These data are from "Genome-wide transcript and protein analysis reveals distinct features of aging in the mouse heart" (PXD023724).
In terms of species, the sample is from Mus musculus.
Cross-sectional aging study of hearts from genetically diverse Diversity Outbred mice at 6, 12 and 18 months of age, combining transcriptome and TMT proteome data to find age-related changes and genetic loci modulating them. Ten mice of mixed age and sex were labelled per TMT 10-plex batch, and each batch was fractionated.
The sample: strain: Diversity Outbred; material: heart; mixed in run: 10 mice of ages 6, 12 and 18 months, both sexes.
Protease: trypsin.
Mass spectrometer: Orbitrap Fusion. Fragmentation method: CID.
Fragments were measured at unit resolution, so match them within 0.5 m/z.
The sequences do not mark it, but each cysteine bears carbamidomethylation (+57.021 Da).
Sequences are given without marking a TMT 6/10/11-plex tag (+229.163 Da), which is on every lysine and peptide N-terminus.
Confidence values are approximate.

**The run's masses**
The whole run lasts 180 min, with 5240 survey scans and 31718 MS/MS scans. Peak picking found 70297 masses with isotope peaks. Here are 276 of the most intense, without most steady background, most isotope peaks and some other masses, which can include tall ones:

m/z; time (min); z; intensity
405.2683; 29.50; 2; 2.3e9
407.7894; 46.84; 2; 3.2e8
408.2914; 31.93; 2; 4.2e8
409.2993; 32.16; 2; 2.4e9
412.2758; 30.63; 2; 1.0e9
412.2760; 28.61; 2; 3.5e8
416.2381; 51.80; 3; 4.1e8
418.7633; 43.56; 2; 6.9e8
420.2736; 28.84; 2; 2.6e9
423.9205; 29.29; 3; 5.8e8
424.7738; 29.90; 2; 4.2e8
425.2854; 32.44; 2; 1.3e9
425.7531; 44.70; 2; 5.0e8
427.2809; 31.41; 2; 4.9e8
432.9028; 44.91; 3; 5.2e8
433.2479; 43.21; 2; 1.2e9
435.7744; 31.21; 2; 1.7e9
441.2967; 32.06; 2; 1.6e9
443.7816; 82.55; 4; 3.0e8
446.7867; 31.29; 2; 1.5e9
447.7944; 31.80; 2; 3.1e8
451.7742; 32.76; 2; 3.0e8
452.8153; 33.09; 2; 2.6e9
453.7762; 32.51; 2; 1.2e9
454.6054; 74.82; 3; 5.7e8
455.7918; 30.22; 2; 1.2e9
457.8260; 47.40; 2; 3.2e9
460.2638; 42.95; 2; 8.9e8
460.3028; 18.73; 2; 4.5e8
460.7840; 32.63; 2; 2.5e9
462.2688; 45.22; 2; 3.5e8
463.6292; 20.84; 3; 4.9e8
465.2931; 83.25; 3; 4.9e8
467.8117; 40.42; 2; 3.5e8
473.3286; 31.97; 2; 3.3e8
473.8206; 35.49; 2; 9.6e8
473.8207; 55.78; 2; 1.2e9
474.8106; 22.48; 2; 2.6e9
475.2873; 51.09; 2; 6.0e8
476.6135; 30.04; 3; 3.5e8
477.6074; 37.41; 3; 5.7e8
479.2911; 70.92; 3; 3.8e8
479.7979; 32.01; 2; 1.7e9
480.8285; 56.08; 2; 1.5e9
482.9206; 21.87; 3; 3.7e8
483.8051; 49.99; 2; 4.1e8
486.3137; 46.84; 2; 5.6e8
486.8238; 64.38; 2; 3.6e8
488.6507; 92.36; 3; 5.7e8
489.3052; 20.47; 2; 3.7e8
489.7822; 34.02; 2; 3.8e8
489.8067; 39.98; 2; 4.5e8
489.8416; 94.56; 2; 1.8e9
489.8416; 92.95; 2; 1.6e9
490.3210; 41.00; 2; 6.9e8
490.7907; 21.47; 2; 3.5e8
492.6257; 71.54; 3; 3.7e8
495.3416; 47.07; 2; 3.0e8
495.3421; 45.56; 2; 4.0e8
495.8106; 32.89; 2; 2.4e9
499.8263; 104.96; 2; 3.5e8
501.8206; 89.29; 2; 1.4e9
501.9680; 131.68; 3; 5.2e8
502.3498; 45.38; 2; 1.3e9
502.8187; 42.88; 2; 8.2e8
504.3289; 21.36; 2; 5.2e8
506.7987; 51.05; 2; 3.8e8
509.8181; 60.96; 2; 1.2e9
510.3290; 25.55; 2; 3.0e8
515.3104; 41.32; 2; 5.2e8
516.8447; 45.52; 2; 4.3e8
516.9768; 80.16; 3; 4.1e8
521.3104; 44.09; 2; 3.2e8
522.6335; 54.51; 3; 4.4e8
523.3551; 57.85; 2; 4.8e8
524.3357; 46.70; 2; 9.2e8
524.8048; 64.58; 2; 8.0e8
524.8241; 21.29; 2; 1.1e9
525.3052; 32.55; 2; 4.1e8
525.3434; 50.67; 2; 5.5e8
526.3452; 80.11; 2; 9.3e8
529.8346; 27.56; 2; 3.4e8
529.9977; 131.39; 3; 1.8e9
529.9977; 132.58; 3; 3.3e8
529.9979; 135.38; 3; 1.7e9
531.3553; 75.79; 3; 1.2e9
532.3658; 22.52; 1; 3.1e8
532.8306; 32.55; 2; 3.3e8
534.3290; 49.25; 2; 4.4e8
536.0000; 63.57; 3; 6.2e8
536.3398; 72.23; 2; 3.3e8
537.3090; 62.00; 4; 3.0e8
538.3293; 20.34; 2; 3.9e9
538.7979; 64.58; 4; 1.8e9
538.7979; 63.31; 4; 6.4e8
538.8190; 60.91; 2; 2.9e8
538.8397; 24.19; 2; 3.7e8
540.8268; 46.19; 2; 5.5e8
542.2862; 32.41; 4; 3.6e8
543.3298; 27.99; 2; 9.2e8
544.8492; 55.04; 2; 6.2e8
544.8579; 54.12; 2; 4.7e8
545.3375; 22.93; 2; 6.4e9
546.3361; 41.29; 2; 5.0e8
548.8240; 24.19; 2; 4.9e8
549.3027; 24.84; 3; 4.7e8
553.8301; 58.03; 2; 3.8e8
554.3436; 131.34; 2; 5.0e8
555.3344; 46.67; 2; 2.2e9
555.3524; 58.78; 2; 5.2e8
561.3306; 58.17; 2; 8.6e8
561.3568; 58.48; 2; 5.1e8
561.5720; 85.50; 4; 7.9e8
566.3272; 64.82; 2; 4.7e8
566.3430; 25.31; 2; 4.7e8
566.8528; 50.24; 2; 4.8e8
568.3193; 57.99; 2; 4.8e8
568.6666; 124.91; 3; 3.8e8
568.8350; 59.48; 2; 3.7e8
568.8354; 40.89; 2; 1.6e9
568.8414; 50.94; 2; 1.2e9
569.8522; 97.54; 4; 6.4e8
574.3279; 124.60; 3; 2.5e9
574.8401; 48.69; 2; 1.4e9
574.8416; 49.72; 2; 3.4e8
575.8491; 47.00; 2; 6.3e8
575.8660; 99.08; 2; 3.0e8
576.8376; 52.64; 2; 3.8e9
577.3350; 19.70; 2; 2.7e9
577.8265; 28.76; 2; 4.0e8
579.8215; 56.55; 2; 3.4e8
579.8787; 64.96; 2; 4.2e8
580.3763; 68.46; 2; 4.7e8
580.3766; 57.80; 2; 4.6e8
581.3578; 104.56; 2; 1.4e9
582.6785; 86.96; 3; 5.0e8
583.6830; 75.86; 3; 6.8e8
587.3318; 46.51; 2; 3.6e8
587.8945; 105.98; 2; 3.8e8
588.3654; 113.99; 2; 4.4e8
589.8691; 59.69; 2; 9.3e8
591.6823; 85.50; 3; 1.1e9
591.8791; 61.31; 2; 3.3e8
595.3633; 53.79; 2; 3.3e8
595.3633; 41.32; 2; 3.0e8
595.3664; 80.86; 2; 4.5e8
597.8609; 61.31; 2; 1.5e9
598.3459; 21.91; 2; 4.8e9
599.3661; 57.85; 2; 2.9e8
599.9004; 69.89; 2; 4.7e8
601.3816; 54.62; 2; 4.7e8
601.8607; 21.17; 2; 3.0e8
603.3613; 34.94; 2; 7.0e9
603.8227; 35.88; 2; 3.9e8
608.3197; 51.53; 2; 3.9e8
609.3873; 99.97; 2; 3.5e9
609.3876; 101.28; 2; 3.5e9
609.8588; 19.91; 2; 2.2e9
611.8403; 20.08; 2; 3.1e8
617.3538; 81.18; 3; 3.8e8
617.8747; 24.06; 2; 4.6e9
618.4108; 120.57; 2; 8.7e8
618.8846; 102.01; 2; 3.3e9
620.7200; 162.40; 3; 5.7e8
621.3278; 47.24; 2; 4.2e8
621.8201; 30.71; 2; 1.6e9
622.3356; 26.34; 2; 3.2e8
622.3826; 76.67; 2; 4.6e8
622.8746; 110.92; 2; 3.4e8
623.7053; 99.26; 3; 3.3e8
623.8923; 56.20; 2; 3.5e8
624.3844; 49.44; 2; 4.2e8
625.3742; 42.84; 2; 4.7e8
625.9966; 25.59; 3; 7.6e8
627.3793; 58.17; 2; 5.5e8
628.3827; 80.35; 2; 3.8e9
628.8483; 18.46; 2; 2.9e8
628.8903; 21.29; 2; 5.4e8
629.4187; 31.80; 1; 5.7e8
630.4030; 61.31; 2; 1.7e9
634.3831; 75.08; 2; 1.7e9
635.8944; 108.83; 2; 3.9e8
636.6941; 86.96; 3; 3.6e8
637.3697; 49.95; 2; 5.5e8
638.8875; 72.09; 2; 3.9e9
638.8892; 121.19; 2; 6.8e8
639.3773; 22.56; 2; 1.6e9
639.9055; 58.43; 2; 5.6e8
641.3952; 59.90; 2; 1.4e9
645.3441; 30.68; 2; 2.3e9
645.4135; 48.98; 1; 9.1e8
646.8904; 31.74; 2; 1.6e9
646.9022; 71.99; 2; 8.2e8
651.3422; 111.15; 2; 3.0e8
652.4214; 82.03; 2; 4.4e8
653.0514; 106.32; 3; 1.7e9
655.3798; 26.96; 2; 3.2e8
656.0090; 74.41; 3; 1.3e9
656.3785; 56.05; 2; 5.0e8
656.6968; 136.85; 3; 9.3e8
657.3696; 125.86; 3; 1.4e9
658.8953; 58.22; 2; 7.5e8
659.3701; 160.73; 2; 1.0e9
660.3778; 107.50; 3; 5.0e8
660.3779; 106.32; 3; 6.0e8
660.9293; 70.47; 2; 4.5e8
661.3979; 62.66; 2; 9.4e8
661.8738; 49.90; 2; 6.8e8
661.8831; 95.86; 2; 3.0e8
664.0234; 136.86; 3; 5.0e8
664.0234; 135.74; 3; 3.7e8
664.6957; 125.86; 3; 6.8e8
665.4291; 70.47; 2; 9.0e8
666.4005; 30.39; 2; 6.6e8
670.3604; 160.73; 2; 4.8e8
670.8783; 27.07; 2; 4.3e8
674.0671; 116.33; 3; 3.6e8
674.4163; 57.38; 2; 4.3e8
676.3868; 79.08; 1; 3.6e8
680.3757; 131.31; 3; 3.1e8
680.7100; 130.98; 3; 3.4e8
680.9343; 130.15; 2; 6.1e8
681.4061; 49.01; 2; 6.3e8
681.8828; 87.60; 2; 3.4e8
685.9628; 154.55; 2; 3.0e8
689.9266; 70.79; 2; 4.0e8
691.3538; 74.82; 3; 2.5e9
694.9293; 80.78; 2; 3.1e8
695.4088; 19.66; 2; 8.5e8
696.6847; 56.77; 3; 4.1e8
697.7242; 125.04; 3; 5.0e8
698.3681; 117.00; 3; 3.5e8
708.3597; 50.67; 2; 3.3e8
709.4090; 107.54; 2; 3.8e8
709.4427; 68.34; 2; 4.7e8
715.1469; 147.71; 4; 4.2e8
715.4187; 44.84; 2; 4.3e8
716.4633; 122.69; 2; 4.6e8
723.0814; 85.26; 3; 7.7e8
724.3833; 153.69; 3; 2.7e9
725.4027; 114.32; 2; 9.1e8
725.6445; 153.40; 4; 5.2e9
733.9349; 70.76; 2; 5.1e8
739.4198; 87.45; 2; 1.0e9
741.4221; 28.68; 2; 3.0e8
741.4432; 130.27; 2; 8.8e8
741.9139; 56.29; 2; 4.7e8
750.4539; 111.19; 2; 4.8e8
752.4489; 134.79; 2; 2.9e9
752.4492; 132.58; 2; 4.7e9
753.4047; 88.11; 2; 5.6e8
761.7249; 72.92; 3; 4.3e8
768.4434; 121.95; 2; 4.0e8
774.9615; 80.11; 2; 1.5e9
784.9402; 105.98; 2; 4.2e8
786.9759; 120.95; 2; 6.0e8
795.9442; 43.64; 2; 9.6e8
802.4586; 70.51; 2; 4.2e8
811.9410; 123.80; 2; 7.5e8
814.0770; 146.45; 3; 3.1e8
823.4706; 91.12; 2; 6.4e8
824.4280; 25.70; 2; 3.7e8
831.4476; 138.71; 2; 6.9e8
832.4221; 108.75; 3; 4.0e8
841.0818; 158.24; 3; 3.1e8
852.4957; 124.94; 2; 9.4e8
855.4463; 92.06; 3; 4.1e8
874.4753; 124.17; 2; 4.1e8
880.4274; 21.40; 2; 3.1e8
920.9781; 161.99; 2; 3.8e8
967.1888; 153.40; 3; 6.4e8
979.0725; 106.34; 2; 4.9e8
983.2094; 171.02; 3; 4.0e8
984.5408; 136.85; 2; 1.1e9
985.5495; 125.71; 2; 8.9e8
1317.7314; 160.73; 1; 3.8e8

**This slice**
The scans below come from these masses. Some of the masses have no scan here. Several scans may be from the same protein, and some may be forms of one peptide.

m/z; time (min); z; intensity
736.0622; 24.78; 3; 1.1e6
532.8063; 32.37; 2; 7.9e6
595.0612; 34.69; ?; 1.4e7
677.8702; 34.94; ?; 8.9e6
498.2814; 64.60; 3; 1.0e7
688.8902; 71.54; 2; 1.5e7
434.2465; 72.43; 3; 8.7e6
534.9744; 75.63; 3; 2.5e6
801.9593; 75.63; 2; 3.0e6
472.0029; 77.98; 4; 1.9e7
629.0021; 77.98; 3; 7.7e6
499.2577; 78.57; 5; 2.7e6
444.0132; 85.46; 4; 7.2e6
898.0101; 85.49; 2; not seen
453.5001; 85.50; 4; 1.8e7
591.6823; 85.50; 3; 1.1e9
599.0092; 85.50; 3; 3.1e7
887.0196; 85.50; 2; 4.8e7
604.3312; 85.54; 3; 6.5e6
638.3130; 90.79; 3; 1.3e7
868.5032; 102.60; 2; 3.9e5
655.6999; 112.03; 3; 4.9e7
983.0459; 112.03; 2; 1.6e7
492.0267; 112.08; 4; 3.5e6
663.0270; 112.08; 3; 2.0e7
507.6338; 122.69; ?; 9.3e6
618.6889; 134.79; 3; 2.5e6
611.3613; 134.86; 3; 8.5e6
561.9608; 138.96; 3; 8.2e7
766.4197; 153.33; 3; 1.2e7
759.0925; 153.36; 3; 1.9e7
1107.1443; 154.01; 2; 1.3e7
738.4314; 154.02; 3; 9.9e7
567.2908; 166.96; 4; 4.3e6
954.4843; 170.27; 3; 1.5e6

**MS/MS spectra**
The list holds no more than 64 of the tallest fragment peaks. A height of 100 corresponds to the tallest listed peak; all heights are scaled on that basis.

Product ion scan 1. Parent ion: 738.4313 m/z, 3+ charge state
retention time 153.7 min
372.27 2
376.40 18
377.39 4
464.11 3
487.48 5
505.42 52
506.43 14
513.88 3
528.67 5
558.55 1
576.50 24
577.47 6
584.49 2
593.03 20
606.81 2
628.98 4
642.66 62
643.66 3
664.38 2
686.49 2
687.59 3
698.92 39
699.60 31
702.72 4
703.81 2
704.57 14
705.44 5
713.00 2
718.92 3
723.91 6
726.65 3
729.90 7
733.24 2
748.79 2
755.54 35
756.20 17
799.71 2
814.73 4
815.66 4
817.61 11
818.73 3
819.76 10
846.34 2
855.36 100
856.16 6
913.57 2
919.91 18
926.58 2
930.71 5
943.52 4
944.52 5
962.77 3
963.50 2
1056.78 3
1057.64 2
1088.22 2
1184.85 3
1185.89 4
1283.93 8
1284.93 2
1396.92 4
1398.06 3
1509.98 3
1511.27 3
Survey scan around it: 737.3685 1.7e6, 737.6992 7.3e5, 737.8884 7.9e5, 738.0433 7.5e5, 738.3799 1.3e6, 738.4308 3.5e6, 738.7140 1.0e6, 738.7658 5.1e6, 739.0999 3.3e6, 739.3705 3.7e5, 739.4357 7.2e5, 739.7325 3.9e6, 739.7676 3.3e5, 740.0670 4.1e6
Leading candidate: LLQGGEVEEVILQAEK, very strong
Protein: NADH dehydrogenase [ubiquinone] 1 alpha subcomplex subunit 5 (Ndufa5, Q9CPP6)
Marked peaks: 376.40 = y1, 377.39 = y1 isotope, 487.48 = y2-H2O, 505.42 = y2, 506.43 = y2 isotope, 576.50 = y3, 577.47 = y3 isotope, 584.49 = b3, 593.03 = b9(2+), 642.66 = b10(2+), 686.49 = y4-H2O, 687.59 = y4-NH3, 698.92 = b11(2+), 704.57 = y4, 705.44 = y4 isotope, 755.54 = b12(2+), 815.66 = y13(2+), 817.61 = y5, 818.73 = y5 isotope, 819.76 = b13(2+), 855.36 = b14(2+), 919.91 = b15(2+), 926.58 = b7, 930.71 = y6, 1184.85 = b9, 1283.93 = b10, 1284.93 = b10 isotope, 1396.92 = b11, 1398.06 = b11 isotope, 1509.98 = b12

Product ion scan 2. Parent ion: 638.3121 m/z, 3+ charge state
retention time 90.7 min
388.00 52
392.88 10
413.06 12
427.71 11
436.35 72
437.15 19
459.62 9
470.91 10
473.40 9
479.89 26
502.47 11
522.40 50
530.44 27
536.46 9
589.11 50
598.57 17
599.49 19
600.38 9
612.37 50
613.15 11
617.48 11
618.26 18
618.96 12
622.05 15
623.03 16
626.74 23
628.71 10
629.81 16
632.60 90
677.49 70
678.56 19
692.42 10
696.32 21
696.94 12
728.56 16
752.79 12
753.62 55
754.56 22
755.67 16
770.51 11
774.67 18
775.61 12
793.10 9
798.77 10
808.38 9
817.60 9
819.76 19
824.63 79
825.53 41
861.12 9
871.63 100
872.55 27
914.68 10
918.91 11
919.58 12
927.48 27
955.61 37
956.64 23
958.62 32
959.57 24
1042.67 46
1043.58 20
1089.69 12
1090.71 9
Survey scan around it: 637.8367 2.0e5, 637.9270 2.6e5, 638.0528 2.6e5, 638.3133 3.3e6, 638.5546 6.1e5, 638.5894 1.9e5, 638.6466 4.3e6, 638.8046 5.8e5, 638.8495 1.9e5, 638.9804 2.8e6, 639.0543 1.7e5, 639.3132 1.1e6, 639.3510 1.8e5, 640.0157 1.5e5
Leading candidate: NGEFFMSPHDFVTR, very strong
Protein: Electrogenic aspartate/glutamate antiporter SLC25A13, mitochondrial (Slc25a13, Q9QXX4)
Marked peaks: 388.00 = y6(2+), 436.35 = y7(2+), 479.89 = y8(2+), 502.47 = a3, 522.40 = y4, 530.44 = b3, 618.96 = y10(2+), 632.60 = parent-H2O(3+), 677.49 = b4, 678.56 = b4 isotope, 692.42 = y11(2+), 774.67 = y6, 775.61 = y6 isotope, 819.76 = b12(2+), 824.63 = b5, 825.53 = b5 isotope, 871.63 = y7, 872.55 = y7 isotope, 955.61 = b6, 956.64 = b6 isotope, 958.62 = y8, 959.57 = y8 isotope, 1042.67 = b7, 1043.58 = b7 isotope, 1089.69 = y9, 1090.71 = y9 isotope

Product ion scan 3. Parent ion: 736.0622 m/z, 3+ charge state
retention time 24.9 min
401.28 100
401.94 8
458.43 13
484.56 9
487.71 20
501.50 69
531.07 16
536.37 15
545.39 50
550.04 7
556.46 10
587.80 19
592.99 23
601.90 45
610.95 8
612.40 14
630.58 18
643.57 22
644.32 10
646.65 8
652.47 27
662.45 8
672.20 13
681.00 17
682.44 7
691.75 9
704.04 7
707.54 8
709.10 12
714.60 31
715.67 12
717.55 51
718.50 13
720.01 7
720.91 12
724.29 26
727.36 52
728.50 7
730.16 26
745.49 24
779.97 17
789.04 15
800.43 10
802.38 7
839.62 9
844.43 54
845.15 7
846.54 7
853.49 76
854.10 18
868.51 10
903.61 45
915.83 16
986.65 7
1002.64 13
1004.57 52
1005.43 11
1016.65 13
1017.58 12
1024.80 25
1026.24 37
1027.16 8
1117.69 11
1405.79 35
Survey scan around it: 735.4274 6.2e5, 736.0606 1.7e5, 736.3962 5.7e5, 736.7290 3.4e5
Leading candidate: KVDNSSLTGESEPQTR, very strong
Protein: Sodium/potassium-transporting ATPase subunit alpha-1 (Atp1a1, Q8VDN2) (or a close relative)
Marked peaks: 401.28 = b3(2+), 458.43 = b4(2+), 501.50 = y4, 545.39 = b6(2+), 601.90 = b7(2+), 612.40 = y5-H2O, 630.58 = y5, 643.57 = b8-H2O(2+), 646.65 = y12(2+), 652.47 = b8(2+), 672.20 = b9-H2O(2+), 681.00 = b9(2+), 717.55 = y6, 718.50 = y6 isotope, 745.49 = b10(2+), 789.04 = b11(2+), 846.54 = y7, 853.49 = b12(2+), 903.61 = y8, 915.83 = b4, 986.65 = y9-H2O, 1002.64 = b5, 1004.57 = y9, 1005.43 = y9 isotope, 1016.65 = b15(2+), 1117.69 = y10, 1405.79 = y13

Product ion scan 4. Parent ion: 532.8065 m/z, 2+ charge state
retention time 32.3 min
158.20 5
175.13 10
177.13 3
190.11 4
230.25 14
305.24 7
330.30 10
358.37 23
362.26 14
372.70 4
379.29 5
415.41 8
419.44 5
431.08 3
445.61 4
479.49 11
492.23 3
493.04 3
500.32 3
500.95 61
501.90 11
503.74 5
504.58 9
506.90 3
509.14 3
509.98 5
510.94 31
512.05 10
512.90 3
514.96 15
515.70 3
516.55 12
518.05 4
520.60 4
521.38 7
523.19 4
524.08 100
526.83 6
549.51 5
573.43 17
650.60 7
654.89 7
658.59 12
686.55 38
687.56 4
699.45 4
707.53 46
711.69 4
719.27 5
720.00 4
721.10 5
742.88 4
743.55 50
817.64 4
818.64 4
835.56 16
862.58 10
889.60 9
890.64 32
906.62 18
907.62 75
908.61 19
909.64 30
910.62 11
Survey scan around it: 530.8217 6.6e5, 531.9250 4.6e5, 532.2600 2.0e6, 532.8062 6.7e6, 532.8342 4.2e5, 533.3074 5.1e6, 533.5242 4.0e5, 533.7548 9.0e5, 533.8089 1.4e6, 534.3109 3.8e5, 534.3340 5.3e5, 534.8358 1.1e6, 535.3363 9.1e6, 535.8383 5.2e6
Leading candidate: QGTGLGFR, very strong
Protein: Alpha-2-HS-glycoprotein (Ahsg, P29699)
Marked peaks: 158.20 = y1-NH3, 175.13 = y1, 305.24 = y2-NH3, 330.30 = a1, 358.37 = b1, 362.26 = y3-NH3, 379.29 = y3, 415.41 = b2, 516.55 = b3, 524.08 = parent-H2O(2+), 549.51 = y5, 573.43 = b4, 650.60 = y6, 686.55 = b5, 687.56 = b5 isotope, 707.53 = y7, 743.55 = b6, 862.58 = a7, 890.64 = b7

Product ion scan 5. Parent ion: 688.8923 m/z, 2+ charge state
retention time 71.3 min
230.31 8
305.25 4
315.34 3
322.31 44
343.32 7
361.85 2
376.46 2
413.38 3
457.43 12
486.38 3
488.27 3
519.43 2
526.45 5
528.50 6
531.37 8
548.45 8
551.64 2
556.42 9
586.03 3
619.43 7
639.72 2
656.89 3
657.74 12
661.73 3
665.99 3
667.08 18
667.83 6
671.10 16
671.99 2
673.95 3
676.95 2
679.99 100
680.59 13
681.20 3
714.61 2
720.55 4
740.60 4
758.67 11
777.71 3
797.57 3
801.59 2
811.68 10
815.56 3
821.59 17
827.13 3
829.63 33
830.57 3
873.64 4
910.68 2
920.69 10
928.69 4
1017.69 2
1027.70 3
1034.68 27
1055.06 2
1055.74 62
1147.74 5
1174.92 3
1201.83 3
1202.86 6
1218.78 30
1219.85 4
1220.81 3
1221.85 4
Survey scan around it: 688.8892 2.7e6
Leading candidate: LNVTTAPEFR, very strong
Protein: Cytochrome b-c1 complex subunit 2, mitochondrial (Uqcrc2, Q9DB77)
Marked peaks: 305.25 = y2-NH3, 315.34 = a1, 322.31 = y2, 343.32 = b1, 457.43 = b2, 528.50 = a3, 531.37 = y4-NH3, 548.45 = y4, 556.42 = b3, 619.43 = y5, 657.74 = b4, 679.99 = parent-H2O(2+), 720.55 = y6, 740.60 = b5-H2O, 758.67 = b5, 811.68 = b6-H2O, 821.59 = y7, 829.63 = b6, 830.57 = b6 isotope, 920.69 = y8, 1017.69 = y9-NH3, 1027.70 = a8, 1034.68 = y9, 1055.74 = b8, 1202.86 = b9

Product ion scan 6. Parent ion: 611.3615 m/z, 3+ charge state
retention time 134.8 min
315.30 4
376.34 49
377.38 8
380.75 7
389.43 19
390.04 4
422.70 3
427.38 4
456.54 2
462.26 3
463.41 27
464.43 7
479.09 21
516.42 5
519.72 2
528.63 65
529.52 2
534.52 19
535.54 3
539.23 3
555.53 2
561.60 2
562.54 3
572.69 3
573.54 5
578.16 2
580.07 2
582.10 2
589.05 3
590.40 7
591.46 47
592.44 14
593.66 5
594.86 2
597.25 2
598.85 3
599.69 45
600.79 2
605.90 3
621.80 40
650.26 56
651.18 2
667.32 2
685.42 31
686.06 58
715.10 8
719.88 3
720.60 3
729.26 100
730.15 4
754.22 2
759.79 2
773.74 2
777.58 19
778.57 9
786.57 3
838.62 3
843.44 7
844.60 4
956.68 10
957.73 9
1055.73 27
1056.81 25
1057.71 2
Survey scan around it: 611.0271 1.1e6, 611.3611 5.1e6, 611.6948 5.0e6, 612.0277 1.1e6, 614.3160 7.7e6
Leading candidate: SIQLDGLVWGASK, very strong
Protein: Elongation factor 1-delta (Eef1d, P57776)
Marked peaks: 376.34 = y1, 377.38 = y1 isotope, 389.43 = y5(2+), 463.41 = y2, 464.43 = y2 isotope, 479.09 = b7(2+), 516.42 = y3-H2O, 528.63 = b8(2+), 534.52 = y3, 535.54 = y3 isotope, 591.46 = y4, 592.44 = y4 isotope, 621.80 = b9(2+), 650.26 = b10(2+), 685.42 = b11(2+), 729.26 = b12(2+), 777.58 = y5, 778.57 = y5 isotope, 786.57 = b5, 956.68 = b7, 1055.73 = b8

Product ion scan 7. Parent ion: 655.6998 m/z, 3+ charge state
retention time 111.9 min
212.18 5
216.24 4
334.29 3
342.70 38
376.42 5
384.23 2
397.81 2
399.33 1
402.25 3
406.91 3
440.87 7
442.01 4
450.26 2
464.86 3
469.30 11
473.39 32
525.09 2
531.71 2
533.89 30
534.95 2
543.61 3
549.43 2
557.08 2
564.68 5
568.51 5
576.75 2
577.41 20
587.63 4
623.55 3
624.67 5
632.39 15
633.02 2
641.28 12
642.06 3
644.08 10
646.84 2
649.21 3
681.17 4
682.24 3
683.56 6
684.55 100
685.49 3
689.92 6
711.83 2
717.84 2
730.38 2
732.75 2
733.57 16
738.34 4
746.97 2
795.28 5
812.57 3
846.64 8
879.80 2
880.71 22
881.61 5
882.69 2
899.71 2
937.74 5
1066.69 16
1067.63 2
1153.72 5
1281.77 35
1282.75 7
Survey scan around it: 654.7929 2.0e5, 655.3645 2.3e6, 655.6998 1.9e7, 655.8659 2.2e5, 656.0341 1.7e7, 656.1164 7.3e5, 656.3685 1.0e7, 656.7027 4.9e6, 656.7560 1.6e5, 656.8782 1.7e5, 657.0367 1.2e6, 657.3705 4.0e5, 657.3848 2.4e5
Leading candidate: YLNIFGESQPNPK, very strong
Protein: Electrogenic aspartate/glutamate antiporter SLC25A13, mitochondrial (Slc25a13, Q9QXX4)
Marked peaks: 342.70 = y4(2+), 376.42 = y1, 406.91 = y5(2+), 469.30 = b6(2+), 473.39 = y2, 533.89 = b7(2+), 543.61 = y8(2+), 568.51 = b8-H2O(2+), 577.41 = b8(2+), 587.63 = y3, 632.39 = b9-H2O(2+), 641.28 = b9(2+), 684.55 = y4, 685.49 = y4 isotope, 689.92 = b10(2+), 733.57 = b4, 746.97 = b11(2+), 812.57 = y5, 880.71 = b5, 899.71 = y6, 937.74 = b6, 1066.69 = b7, 1067.63 = b7 isotope, 1153.72 = b8, 1281.77 = b9, 1282.75 = b9 isotope

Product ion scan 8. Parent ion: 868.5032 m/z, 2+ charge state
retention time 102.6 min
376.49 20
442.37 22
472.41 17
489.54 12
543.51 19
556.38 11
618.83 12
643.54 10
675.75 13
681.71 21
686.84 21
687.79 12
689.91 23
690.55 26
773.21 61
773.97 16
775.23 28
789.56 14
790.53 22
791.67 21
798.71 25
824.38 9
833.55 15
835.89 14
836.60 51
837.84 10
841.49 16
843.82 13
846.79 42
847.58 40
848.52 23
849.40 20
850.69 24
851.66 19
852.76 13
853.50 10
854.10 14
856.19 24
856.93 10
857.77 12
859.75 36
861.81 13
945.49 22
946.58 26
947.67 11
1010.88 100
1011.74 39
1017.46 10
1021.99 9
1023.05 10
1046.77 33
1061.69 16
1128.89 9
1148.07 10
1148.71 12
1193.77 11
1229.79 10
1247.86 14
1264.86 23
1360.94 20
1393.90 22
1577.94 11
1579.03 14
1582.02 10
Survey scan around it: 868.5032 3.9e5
Leading candidate: LEAFGQGESVLK, very strong
Protein: Protein misato homolog 1 (Msto1, Q2YDW2)
Marked peaks: 376.49 = y1, 472.41 = b2, 489.54 = y2, 543.51 = b3, 690.55 = b4, 859.75 = parent-H2O(2+), 1046.77 = y8, 1061.69 = b8, 1148.71 = b9, 1193.77 = y9, 1229.79 = b10-H2O, 1247.86 = b10, 1264.86 = y10, 1360.94 = b11, 1393.90 = y11

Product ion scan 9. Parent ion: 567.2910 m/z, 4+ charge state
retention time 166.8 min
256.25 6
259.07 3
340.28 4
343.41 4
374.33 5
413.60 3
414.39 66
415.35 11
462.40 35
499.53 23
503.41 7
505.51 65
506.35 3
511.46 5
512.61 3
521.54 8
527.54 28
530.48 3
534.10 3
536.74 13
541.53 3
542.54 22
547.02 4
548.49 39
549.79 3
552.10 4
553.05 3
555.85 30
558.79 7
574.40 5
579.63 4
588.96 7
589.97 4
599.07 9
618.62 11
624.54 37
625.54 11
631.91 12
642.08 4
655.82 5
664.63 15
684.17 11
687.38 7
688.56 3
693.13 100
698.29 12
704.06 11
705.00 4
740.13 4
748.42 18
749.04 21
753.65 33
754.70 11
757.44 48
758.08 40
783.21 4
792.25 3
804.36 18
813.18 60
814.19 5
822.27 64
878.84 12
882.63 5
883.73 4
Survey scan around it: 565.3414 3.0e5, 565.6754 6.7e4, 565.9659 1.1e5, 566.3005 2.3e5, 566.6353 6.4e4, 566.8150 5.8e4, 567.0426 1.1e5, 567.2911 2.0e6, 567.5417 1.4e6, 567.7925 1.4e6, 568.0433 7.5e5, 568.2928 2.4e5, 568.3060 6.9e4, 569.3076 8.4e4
Leading candidate: no confident match

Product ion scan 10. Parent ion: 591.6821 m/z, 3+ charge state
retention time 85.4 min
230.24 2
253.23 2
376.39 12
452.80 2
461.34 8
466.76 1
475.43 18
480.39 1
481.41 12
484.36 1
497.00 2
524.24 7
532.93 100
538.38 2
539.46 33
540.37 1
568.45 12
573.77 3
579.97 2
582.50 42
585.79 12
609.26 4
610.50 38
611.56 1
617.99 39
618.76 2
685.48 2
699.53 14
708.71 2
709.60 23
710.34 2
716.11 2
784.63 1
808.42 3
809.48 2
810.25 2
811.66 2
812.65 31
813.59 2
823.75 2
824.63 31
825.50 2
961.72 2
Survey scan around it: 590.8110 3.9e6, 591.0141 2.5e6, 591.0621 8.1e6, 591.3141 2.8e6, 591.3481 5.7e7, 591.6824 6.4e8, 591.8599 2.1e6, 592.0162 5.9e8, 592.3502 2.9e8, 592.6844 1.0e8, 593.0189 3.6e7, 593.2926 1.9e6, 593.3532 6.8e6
Leading candidate: IIENLHDVAYK, very strong
Protein: Cytochrome b-c1 complex subunit 2, mitochondrial (Uqcrc2, Q9DB77)
Marked peaks: 376.39 = y1, 475.43 = b6(2+), 481.41 = y6(2+), 532.93 = b7(2+), 539.46 = y2, 540.37 = y2 isotope, 568.45 = b3-NH3, 582.50 = b8(2+), 585.79 = parent-H2O(3+), 610.50 = y3, 611.56 = y3 isotope, 617.99 = b9(2+), 699.53 = b4 or b10(2+), 709.60 = y4, 812.65 = b5, 813.59 = b5 isotope, 824.63 = y5, 825.50 = y5 isotope, 961.72 = y6

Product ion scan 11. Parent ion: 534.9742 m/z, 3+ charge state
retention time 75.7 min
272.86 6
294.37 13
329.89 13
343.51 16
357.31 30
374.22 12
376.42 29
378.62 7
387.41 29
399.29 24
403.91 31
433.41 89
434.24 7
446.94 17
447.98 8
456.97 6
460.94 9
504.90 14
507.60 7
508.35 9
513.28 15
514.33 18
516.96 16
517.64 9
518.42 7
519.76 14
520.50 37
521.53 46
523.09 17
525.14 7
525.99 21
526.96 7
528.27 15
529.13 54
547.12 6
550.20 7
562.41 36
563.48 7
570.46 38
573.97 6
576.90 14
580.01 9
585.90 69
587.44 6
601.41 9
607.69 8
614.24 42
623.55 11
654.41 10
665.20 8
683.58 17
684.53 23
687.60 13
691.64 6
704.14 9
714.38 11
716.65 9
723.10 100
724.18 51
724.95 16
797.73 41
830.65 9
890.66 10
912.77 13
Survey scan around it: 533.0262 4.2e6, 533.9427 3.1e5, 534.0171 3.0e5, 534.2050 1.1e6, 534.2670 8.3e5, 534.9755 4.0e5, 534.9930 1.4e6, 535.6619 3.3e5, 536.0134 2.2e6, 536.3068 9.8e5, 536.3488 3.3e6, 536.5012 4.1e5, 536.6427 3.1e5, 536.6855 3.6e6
Leading candidate: NIIGGLDEEGK, very strong
Protein: Proteasome subunit beta type-1 (Psmb1, O09061)
Marked peaks: 376.42 = y1, 399.29 = b6(2+), 403.91 = y5(2+), 433.41 = y2, 434.24 = y2 isotope, 456.97 = b7(2+), 517.64 = y8(2+), 521.53 = b8(2+), 529.13 = parent-H2O(3+), 562.41 = y3, 563.48 = y3 isotope, 570.46 = b3, 573.97 = y9(2+), 576.90 = b9-H2O(2+), 585.90 = b9(2+), 614.24 = b10(2+), 684.53 = b5, 797.73 = b6, 912.77 = b7

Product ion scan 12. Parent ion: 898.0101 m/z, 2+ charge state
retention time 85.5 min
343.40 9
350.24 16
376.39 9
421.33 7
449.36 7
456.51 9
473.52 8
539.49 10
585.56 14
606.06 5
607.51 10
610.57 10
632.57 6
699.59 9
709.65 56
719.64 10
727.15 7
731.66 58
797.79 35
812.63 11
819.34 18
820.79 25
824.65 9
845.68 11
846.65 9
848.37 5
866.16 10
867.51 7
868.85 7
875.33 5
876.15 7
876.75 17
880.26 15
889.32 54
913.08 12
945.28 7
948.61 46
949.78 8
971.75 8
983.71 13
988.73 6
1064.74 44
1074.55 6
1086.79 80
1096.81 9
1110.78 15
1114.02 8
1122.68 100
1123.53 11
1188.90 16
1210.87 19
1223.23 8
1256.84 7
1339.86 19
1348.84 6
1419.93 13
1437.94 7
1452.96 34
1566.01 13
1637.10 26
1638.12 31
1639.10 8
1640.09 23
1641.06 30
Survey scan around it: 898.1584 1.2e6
Relative to scan 10, this peptide measures about 21.98 Da heavier. Shared peaks include scan 10's b5, y1, y2, y3 and y4. Moved by the same mass: scan 10's y5 to 846.65, y6 to 983.71.
Leading candidate: IIENLHDVAYK + a sodium ion in place of a proton (+21.982 Da) (site open), strong
Protein: Cytochrome b-c1 complex subunit 2, mitochondrial (Uqcrc2, Q9DB77)
Marked peaks: 343.40 = b1, 376.39 = y1, 456.51 = b2, 539.49 = y2, 585.56 = b3, 606.06 = y8(2+), 610.57 = y3, 699.59 = b4, 709.65 = y4, 727.15 = y10(2+), 812.63 = b5, 846.65 = y5, 889.32 = parent-H2O(2+), 949.78 = b6, 983.71 = y6, 1086.79 = b7, 1096.81 = y7, 1210.87 = y8, 1256.84 = b9, 1339.86 = y9, 1419.93 = b10, 1452.96 = y10

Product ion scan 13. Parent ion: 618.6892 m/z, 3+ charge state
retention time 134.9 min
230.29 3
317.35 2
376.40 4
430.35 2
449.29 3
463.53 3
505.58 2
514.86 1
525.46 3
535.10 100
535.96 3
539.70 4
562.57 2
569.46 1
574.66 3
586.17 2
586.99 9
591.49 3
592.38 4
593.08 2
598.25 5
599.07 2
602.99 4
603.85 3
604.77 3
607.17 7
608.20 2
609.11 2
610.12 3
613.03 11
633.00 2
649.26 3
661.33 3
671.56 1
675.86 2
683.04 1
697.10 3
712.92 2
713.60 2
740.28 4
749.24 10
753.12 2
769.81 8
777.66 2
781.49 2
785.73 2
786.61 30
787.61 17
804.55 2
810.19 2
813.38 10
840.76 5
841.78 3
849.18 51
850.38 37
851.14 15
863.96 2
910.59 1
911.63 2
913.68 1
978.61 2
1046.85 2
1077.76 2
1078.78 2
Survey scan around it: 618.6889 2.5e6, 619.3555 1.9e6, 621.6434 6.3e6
Leading candidate: SIQLDGLVWGASK plus a sodium ion in place of a proton (+21.982 Da), site not determined, weak
Protein: Elongation factor 1-delta (Eef1d, P57776), if the peptide is right
Marked peaks: 376.40 = y1, 591.49 = y4, 592.38 = y9(2+), 613.03 = parent-H2O(3+)

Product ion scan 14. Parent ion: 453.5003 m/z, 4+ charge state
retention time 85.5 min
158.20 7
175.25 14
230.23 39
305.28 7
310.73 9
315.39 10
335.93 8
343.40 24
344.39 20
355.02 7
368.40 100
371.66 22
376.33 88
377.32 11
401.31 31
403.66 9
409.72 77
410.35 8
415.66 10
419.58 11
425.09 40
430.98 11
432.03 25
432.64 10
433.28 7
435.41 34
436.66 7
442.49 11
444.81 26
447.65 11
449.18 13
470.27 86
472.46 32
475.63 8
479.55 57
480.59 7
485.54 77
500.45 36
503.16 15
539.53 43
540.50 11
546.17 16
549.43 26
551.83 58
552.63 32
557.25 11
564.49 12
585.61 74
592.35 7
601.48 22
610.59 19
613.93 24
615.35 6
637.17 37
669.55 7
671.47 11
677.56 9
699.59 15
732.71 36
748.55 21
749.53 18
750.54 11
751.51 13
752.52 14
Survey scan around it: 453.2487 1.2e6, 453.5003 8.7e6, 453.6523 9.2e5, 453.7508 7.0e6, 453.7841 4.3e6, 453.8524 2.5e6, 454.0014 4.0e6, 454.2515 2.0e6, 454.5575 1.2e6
Compared with scan 10, this peptide measures about 37.95 Da heavier. The peaks in common include scan 10's b6(2+), y1, y2 and y3. Shifted by that mass, divided by the ion's charge: scan 10's b7(2+) to 551.83, b8(2+) to 601.48, b9(2+) to 637.17, y6(2+) to 500.45.
Leading candidate: IIENLHDVAYK, carrying a calcium ion in place of two protons (+37.947 Da) at an undetermined site, strong
Protein: Cytochrome b-c1 complex subunit 2, mitochondrial (Uqcrc2, Q9DB77)
Marked peaks: 315.39 = a1, 343.40 = b1, 376.33 = y1, 377.32 = y1 isotope, 409.72 = y8(3+), 432.03 = y5(2+), 475.63 = b6(2+), 500.45 = y6(2+), 539.53 = y2, 540.50 = y2 isotope, 551.83 = b7(2+), 557.25 = y7(2+), 585.61 = b3, 601.48 = b8(2+), 610.59 = y3, 613.93 = y8(2+), 637.17 = b9(2+), 669.55 = y9-H2O(2+), 699.59 = b4

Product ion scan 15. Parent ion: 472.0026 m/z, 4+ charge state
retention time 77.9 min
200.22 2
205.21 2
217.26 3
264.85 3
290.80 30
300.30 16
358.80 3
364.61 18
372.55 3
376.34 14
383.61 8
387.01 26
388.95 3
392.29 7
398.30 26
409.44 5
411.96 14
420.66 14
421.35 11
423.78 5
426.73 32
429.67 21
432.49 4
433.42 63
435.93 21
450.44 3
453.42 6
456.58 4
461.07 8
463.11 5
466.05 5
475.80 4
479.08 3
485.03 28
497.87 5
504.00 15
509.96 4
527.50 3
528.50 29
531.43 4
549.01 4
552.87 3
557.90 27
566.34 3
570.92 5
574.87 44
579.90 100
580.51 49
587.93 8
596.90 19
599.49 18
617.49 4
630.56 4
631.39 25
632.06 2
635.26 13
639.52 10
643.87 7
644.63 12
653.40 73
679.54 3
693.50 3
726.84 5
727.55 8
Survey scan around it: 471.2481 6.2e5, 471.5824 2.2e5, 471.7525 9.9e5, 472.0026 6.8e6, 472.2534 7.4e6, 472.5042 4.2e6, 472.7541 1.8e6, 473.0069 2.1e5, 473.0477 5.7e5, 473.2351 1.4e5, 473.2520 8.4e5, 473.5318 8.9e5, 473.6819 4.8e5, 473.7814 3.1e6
Leading candidate: AQVAQPGGDTIFGK + a calcium ion in place of two protons (+37.947 Da) (site open), strong
Protein: Adenosine 5'-monophosphoramidase HINT1 (Hint1, P70349)
Marked peaks: 290.80 = y3(2+), 376.34 = y1, 433.42 = y2, 528.50 = b3, 531.43 = y8(2+), 579.90 = y9(2+), 580.51 = y3, 596.90 = b10(2+), 599.49 = b4, 653.40 = b11(2+), 679.54 = y11(2+), 693.50 = y4, 727.55 = b5

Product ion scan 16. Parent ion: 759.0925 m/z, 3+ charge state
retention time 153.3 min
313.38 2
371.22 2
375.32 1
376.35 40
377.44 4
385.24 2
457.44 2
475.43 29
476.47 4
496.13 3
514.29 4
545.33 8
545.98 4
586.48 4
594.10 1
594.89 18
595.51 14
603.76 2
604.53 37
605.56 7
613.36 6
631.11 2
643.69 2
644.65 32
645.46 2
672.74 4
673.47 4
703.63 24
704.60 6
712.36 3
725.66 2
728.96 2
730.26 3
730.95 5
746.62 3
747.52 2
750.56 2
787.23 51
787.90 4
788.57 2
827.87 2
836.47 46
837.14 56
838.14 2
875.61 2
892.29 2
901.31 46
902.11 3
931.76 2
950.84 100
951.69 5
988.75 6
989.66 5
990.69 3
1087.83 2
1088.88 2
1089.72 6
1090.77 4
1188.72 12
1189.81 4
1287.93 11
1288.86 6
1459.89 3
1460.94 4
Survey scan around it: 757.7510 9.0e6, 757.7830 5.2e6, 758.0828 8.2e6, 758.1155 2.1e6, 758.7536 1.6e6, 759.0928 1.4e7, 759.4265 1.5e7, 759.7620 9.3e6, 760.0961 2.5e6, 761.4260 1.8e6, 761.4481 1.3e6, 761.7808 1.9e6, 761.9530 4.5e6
Leading candidate: MSINAEDVVVGDLVEVK, very strong
Protein: Sodium/potassium-transporting ATPase subunit alpha-1 (Atp1a1, Q8VDN2)
Marked peaks: 376.35 = y1, 377.44 = y1 isotope, 475.43 = y2, 476.47 = y2 isotope, 545.33 = b8(2+), 594.89 = b9(2+), 604.53 = y3, 605.56 = y3 isotope, 644.65 = b10(2+), 703.63 = y4, 704.60 = y4 isotope, 746.62 = b5, 787.23 = b13(2+), 836.47 = b14(2+), 875.61 = b6, 892.29 = b15-H2O(2+), 901.31 = b15(2+), 931.76 = y6, 950.84 = b16(2+), 988.75 = y7, 989.66 = y7 isotope, 1087.83 = y8, 1088.88 = y8 isotope, 1089.72 = b8, 1090.77 = b8 isotope, 1188.72 = b9, 1189.81 = b9 isotope, 1287.93 = b10, 1288.86 = b10 isotope, 1459.89 = b12

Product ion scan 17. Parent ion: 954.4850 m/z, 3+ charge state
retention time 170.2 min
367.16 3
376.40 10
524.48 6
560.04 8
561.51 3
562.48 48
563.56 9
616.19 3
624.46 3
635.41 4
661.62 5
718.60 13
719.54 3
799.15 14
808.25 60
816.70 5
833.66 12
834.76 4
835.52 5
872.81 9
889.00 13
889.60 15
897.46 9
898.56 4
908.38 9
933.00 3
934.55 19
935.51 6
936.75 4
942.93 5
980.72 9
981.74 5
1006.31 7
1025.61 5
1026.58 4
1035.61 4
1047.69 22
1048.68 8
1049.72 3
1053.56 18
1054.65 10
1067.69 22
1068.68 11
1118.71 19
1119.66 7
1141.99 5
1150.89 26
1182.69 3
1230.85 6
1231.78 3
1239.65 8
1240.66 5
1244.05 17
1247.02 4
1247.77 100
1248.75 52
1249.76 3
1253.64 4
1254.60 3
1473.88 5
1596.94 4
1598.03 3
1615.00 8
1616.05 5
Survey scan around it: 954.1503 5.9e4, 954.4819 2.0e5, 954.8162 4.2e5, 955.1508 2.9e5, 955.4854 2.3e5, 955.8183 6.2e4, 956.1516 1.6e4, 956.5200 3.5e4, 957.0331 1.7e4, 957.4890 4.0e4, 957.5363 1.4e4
Leading candidate: VDFEDVIAEPEGTYSFDGVWK, very strong
Protein: Caveolin-3 (Cav3, P51637)
Marked peaks: 376.40 = y1, 560.04 = b8(2+), 562.48 = y2, 563.56 = y2 isotope, 661.62 = y3, 718.60 = y4, 719.54 = y4 isotope, 799.15 = y12-H2O(2+), 808.25 = y12(2+), 833.66 = y5, 834.76 = y5 isotope, 835.52 = b5, 872.81 = y13(2+), 889.00 = b14-H2O(2+), 908.38 = y14(2+), 934.55 = b6, 935.51 = b6 isotope, 980.72 = y6, 981.74 = y6 isotope, 1047.69 = b7, 1048.68 = b7 isotope, 1067.69 = y7, 1068.68 = y7 isotope, 1118.71 = b8, 1119.66 = b8 isotope, 1150.89 = b19(2+), 1230.85 = y8, 1231.78 = y8 isotope, 1244.05 = b20(2+), 1247.77 = b9, 1248.75 = b9 isotope, 1473.88 = b11, 1596.94 = y12-H2O, 1598.03 = y12-H2O isotope, 1615.00 = y12, 1616.05 = y12 isotope

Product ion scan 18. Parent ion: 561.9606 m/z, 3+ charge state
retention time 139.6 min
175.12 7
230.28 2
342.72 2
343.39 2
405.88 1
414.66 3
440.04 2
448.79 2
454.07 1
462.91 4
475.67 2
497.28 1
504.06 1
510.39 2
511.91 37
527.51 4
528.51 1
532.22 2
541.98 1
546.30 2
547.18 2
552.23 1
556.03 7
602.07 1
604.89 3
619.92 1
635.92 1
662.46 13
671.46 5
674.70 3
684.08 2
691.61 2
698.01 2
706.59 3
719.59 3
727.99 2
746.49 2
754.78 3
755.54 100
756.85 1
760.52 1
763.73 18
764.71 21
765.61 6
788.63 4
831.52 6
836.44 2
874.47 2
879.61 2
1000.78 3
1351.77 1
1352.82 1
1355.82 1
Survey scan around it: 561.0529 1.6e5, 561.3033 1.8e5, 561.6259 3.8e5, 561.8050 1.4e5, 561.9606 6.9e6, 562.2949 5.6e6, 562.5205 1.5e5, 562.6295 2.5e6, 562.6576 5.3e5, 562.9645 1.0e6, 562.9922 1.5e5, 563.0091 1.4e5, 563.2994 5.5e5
Leading candidate: not identified

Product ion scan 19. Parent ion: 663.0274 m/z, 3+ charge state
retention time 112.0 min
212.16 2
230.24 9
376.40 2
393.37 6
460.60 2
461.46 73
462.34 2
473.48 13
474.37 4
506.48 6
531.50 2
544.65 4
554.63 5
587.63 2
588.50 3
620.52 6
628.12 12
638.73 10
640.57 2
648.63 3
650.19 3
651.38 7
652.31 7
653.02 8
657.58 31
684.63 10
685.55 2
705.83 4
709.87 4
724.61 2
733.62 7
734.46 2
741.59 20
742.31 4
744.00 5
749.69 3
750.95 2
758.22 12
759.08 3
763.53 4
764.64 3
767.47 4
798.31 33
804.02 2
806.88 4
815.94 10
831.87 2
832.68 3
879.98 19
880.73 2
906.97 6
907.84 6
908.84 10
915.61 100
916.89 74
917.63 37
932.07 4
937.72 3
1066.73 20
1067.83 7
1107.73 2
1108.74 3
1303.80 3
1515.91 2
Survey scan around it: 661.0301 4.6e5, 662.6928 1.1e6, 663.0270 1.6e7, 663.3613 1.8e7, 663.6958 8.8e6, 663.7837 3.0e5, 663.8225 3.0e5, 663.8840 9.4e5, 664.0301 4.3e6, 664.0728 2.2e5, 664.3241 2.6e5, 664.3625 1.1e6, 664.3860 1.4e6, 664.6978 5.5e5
Leading candidate: unknown

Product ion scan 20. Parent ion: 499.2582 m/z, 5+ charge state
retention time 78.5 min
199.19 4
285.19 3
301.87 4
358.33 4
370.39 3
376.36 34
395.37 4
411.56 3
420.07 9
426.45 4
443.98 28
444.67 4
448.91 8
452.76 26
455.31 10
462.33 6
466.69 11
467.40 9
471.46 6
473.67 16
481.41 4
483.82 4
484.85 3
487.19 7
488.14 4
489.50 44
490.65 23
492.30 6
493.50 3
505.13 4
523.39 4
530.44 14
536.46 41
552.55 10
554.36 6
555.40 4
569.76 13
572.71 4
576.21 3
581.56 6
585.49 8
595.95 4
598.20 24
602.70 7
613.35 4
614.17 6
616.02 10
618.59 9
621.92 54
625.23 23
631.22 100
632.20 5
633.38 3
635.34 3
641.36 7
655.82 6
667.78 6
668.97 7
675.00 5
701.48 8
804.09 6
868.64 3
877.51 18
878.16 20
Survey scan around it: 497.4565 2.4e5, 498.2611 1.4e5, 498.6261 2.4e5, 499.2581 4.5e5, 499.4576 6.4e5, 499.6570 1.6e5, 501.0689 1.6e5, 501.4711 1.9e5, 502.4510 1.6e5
Leading candidate: QLTEHAVEGDCDFHILK with a sodium ion in place of a proton (+21.982 Da) (unlocalised), strong
Protein: Alpha-2-HS-glycoprotein (Ahsg, P29699)
Marked peaks: 376.36 = y1, 420.07 = b5(2+), 443.98 = y5(2+), 452.76 = y9(3+), 455.31 = b6(2+), 489.50 = y2, 552.55 = y12(3+), 569.76 = b8(2+), 585.49 = y3-NH3, 598.20 = b9(2+) or y13(3+), 631.22 = b14(3+), 701.48 = b4, 804.09 = b12(2+), 877.51 = b13(2+)

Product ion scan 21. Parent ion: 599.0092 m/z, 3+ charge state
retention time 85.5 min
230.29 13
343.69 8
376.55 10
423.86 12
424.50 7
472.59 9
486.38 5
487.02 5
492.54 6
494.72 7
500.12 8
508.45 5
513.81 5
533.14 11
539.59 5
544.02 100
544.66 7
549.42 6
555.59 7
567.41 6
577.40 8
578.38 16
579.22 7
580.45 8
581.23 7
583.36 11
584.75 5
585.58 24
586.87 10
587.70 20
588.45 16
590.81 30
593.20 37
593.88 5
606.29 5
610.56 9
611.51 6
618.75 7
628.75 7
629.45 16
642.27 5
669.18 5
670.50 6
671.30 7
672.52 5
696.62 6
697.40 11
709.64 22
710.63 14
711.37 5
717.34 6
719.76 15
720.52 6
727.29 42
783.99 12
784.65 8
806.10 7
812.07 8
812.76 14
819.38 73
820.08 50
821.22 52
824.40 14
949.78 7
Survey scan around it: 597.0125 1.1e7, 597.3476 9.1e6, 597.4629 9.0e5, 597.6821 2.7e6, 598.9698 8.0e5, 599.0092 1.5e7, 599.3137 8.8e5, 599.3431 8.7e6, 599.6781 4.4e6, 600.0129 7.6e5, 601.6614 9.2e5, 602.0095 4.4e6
Same neutral mass as scan 12, at another charge and at about the same time. Shared peaks include that scan's b3, b5, b6, y1, y2, y3, y4 and y10(2+).
Leading candidate: IIENLHDVAYK plus a sodium ion in place of a proton (+21.982 Da), site not determined, strong
Protein: Cytochrome b-c1 complex subunit 2, mitochondrial (Uqcrc2, Q9DB77)
Marked peaks: 376.55 = y1, 423.86 = y5(2+), 492.54 = y6(2+), 539.59 = y2, 544.02 = b7(2+), 585.58 = b3, 593.20 = parent-H2O(3+), 610.56 = y3, 670.50 = y9(2+), 709.64 = y4, 727.29 = y10(2+), 812.76 = b5, 949.78 = b6

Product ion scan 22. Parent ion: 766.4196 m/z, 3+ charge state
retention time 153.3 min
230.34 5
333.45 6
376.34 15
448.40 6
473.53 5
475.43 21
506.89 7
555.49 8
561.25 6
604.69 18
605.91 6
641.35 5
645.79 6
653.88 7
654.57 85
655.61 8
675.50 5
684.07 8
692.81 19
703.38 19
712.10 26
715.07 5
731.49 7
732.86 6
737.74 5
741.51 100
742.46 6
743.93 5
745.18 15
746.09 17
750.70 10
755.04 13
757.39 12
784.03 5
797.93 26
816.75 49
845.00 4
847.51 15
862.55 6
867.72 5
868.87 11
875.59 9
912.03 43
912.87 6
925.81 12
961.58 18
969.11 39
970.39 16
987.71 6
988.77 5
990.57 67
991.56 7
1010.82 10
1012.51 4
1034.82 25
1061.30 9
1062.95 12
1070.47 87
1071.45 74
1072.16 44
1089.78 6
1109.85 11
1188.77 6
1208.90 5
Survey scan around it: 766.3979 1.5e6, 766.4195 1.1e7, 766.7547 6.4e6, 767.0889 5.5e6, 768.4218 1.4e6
Relative to scan 16, the neutral mass is about 21.98 Da heavier. Recurring here: that scan's b6, b8, b9, y1, y2 and y4. Shifted by that mass, divided by the ion's charge: scan 16's b13(2+) to 797.93, b15(2+) to 912.03, b16(2+) to 961.58, y7 to 1010.82, y8 to 1109.85.
Leading candidate: MSINAEDVVVGDLVEVK, carrying a sodium ion in place of a proton (+21.982 Da) at an undetermined site, strong
Protein: Sodium/potassium-transporting ATPase subunit alpha-1 (Atp1a1, Q8VDN2)
Marked peaks: 376.34 = y1, 448.40 = b2, 475.43 = y2, 555.49 = y8(2+), 561.25 = b3, 604.69 = y3 or y9(2+), 654.57 = y10(2+), 675.50 = b4, 703.38 = y4, 712.10 = y11(2+), 741.51 = b12(2+), 797.93 = b13(2+), 816.75 = y5, 847.51 = b14(2+) or a6, 868.87 = y14(2+), 875.59 = b6, 912.03 = b15(2+), 925.81 = y15(2+), 961.58 = b16(2+), 969.11 = y16(2+), 990.57 = b7, 991.56 = b7 isotope, 1010.82 = y7, 1089.78 = b8, 1109.85 = y8, 1188.77 = b9, 1208.90 = y9

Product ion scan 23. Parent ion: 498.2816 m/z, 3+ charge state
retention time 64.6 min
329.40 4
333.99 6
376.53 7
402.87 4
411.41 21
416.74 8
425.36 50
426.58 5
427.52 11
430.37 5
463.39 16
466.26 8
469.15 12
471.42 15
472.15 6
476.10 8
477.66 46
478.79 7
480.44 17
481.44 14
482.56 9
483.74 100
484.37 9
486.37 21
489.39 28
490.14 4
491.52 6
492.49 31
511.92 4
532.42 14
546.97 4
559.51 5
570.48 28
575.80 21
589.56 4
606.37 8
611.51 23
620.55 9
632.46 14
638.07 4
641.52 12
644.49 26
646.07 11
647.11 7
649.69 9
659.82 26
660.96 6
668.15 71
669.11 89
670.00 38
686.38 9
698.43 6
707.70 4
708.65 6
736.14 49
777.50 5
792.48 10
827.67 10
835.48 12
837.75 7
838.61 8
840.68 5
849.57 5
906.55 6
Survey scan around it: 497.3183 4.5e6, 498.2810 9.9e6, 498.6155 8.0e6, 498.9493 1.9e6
Leading candidate: LQVAGEITTGPR plus a sodium ion in place of a proton (+21.982 Da), site not determined, weak
Protein: Electrogenic aspartate/glutamate antiporter SLC25A13, mitochondrial (Slc25a13, Q9QXX4) (or a close relative), if the peptide is right
Marked peaks: 329.40 = y3, 425.36 = b6(2+), 430.37 = y4, 471.42 = b2, 492.49 = parent-H2O(3+), 511.92 = y10(2+), 532.42 = b8(2+), 570.48 = b3, 575.80 = y11(2+), 611.51 = b10(2+), 641.52 = b4, 644.49 = y6, 659.82 = b11(2+), 698.43 = b5, 849.57 = b6

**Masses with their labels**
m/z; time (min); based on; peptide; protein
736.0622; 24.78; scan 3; KVDNSSLTGESEPQTR; Atp1a1 (or a close relative)
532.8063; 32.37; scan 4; QGTGLGFR; Ahsg
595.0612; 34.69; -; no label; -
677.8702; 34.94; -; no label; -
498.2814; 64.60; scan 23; LQVAGEITTGPR with a sodium ion in place of a proton (+21.982 Da); the site is not settled (only a guess); Slc25a13 (or a close relative), if the peptide is right
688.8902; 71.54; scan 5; LNVTTAPEFR; Uqcrc2
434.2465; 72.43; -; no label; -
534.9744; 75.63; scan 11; NIIGGLDEEGK; Psmb1
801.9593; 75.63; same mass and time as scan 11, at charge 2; NIIGGLDEEGK; Psmb1
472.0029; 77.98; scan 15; AQVAQPGGDTIFGK and a calcium ion in place of two protons (+37.947 Da), position not fixed by the fragments; Hint1
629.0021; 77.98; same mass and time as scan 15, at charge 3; AQVAQPGGDTIFGK plus a calcium ion in place of two protons (+37.947 Da), site not determined; Hint1
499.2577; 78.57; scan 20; QLTEHAVEGDCDFHILK with a sodium ion in place of a proton (+21.982 Da); the site is not settled; Ahsg
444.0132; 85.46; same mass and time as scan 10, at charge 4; IIENLHDVAYK; Uqcrc2
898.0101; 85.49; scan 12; IIENLHDVAYK, carrying a sodium ion in place of a proton (+21.982 Da) at an undetermined site; Uqcrc2
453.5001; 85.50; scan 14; IIENLHDVAYK and a calcium ion in place of two protons (+37.947 Da), position not fixed by the fragments; Uqcrc2
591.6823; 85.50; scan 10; IIENLHDVAYK; Uqcrc2
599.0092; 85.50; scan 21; IIENLHDVAYK with a sodium ion in place of a proton (+21.982 Da); the site is not settled; Uqcrc2
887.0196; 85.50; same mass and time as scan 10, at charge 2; IIENLHDVAYK; Uqcrc2
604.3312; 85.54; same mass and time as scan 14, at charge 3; IIENLHDVAYK + a calcium ion in place of two protons (+37.947 Da) (site open); Uqcrc2
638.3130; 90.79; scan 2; NGEFFMSPHDFVTR; Slc25a13
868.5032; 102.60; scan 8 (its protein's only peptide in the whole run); LEAFGQGESVLK; Msto1 (rests on one peptide)
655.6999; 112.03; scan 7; YLNIFGESQPNPK; Slc25a13
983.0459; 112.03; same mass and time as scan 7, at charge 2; YLNIFGESQPNPK; Slc25a13
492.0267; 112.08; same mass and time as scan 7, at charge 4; YLNIFGESQPNPK; Slc25a13
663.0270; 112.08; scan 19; no label; -
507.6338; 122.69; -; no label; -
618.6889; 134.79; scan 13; SIQLDGLVWGASK + a sodium ion in place of a proton (+21.982 Da) (site open) (only a guess); Eef1d, if the peptide is right
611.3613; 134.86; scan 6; SIQLDGLVWGASK; Eef1d
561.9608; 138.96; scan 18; no label; -
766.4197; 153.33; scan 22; MSINAEDVVVGDLVEVK with a sodium ion in place of a proton (+21.982 Da) (unlocalised); Atp1a1
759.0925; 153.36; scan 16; MSINAEDVVVGDLVEVK; Atp1a1
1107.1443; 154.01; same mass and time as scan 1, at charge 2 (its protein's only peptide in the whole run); LLQGGEVEEVILQAEK; Ndufa5 (rests on one peptide)
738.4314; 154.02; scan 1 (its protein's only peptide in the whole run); LLQGGEVEEVILQAEK; Ndufa5 (rests on one peptide)
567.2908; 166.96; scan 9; no label; -
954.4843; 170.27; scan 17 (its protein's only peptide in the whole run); VDFEDVIAEPEGTYSFDGVWK; Cav3 (rests on one peptide)

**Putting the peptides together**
- Scans 2 and 7: 2 peptides of Electrogenic aspartate/glutamate antiporter SLC25A13, mitochondrial (Slc25a13, Q9QXX4). These scans cover residues 30-56 of its 676 residues. Scan 23 may belong here too.
- Scans 3, 16 and 22: 2 peptides of Sodium/potassium-transporting ATPase subunit alpha-1 (Atp1a1, Q8VDN2). These scans cover residues 178-194 and 212-227 of its 1023 residues. 1 of the peptides could also come from a close relative.
- Scans 4 and 20: 2 peptides of Alpha-2-HS-glycoprotein (Ahsg, P29699). These scans cover residues 21-28 and 104-120 of its 345 residues.
- Scans 5, 10, 12, 14 and 21: 2 peptides of Cytochrome b-c1 complex subunit 2, mitochondrial (Uqcrc2, Q9DB77). These scans cover residues 138-147 and 173-183 of its 453 residues.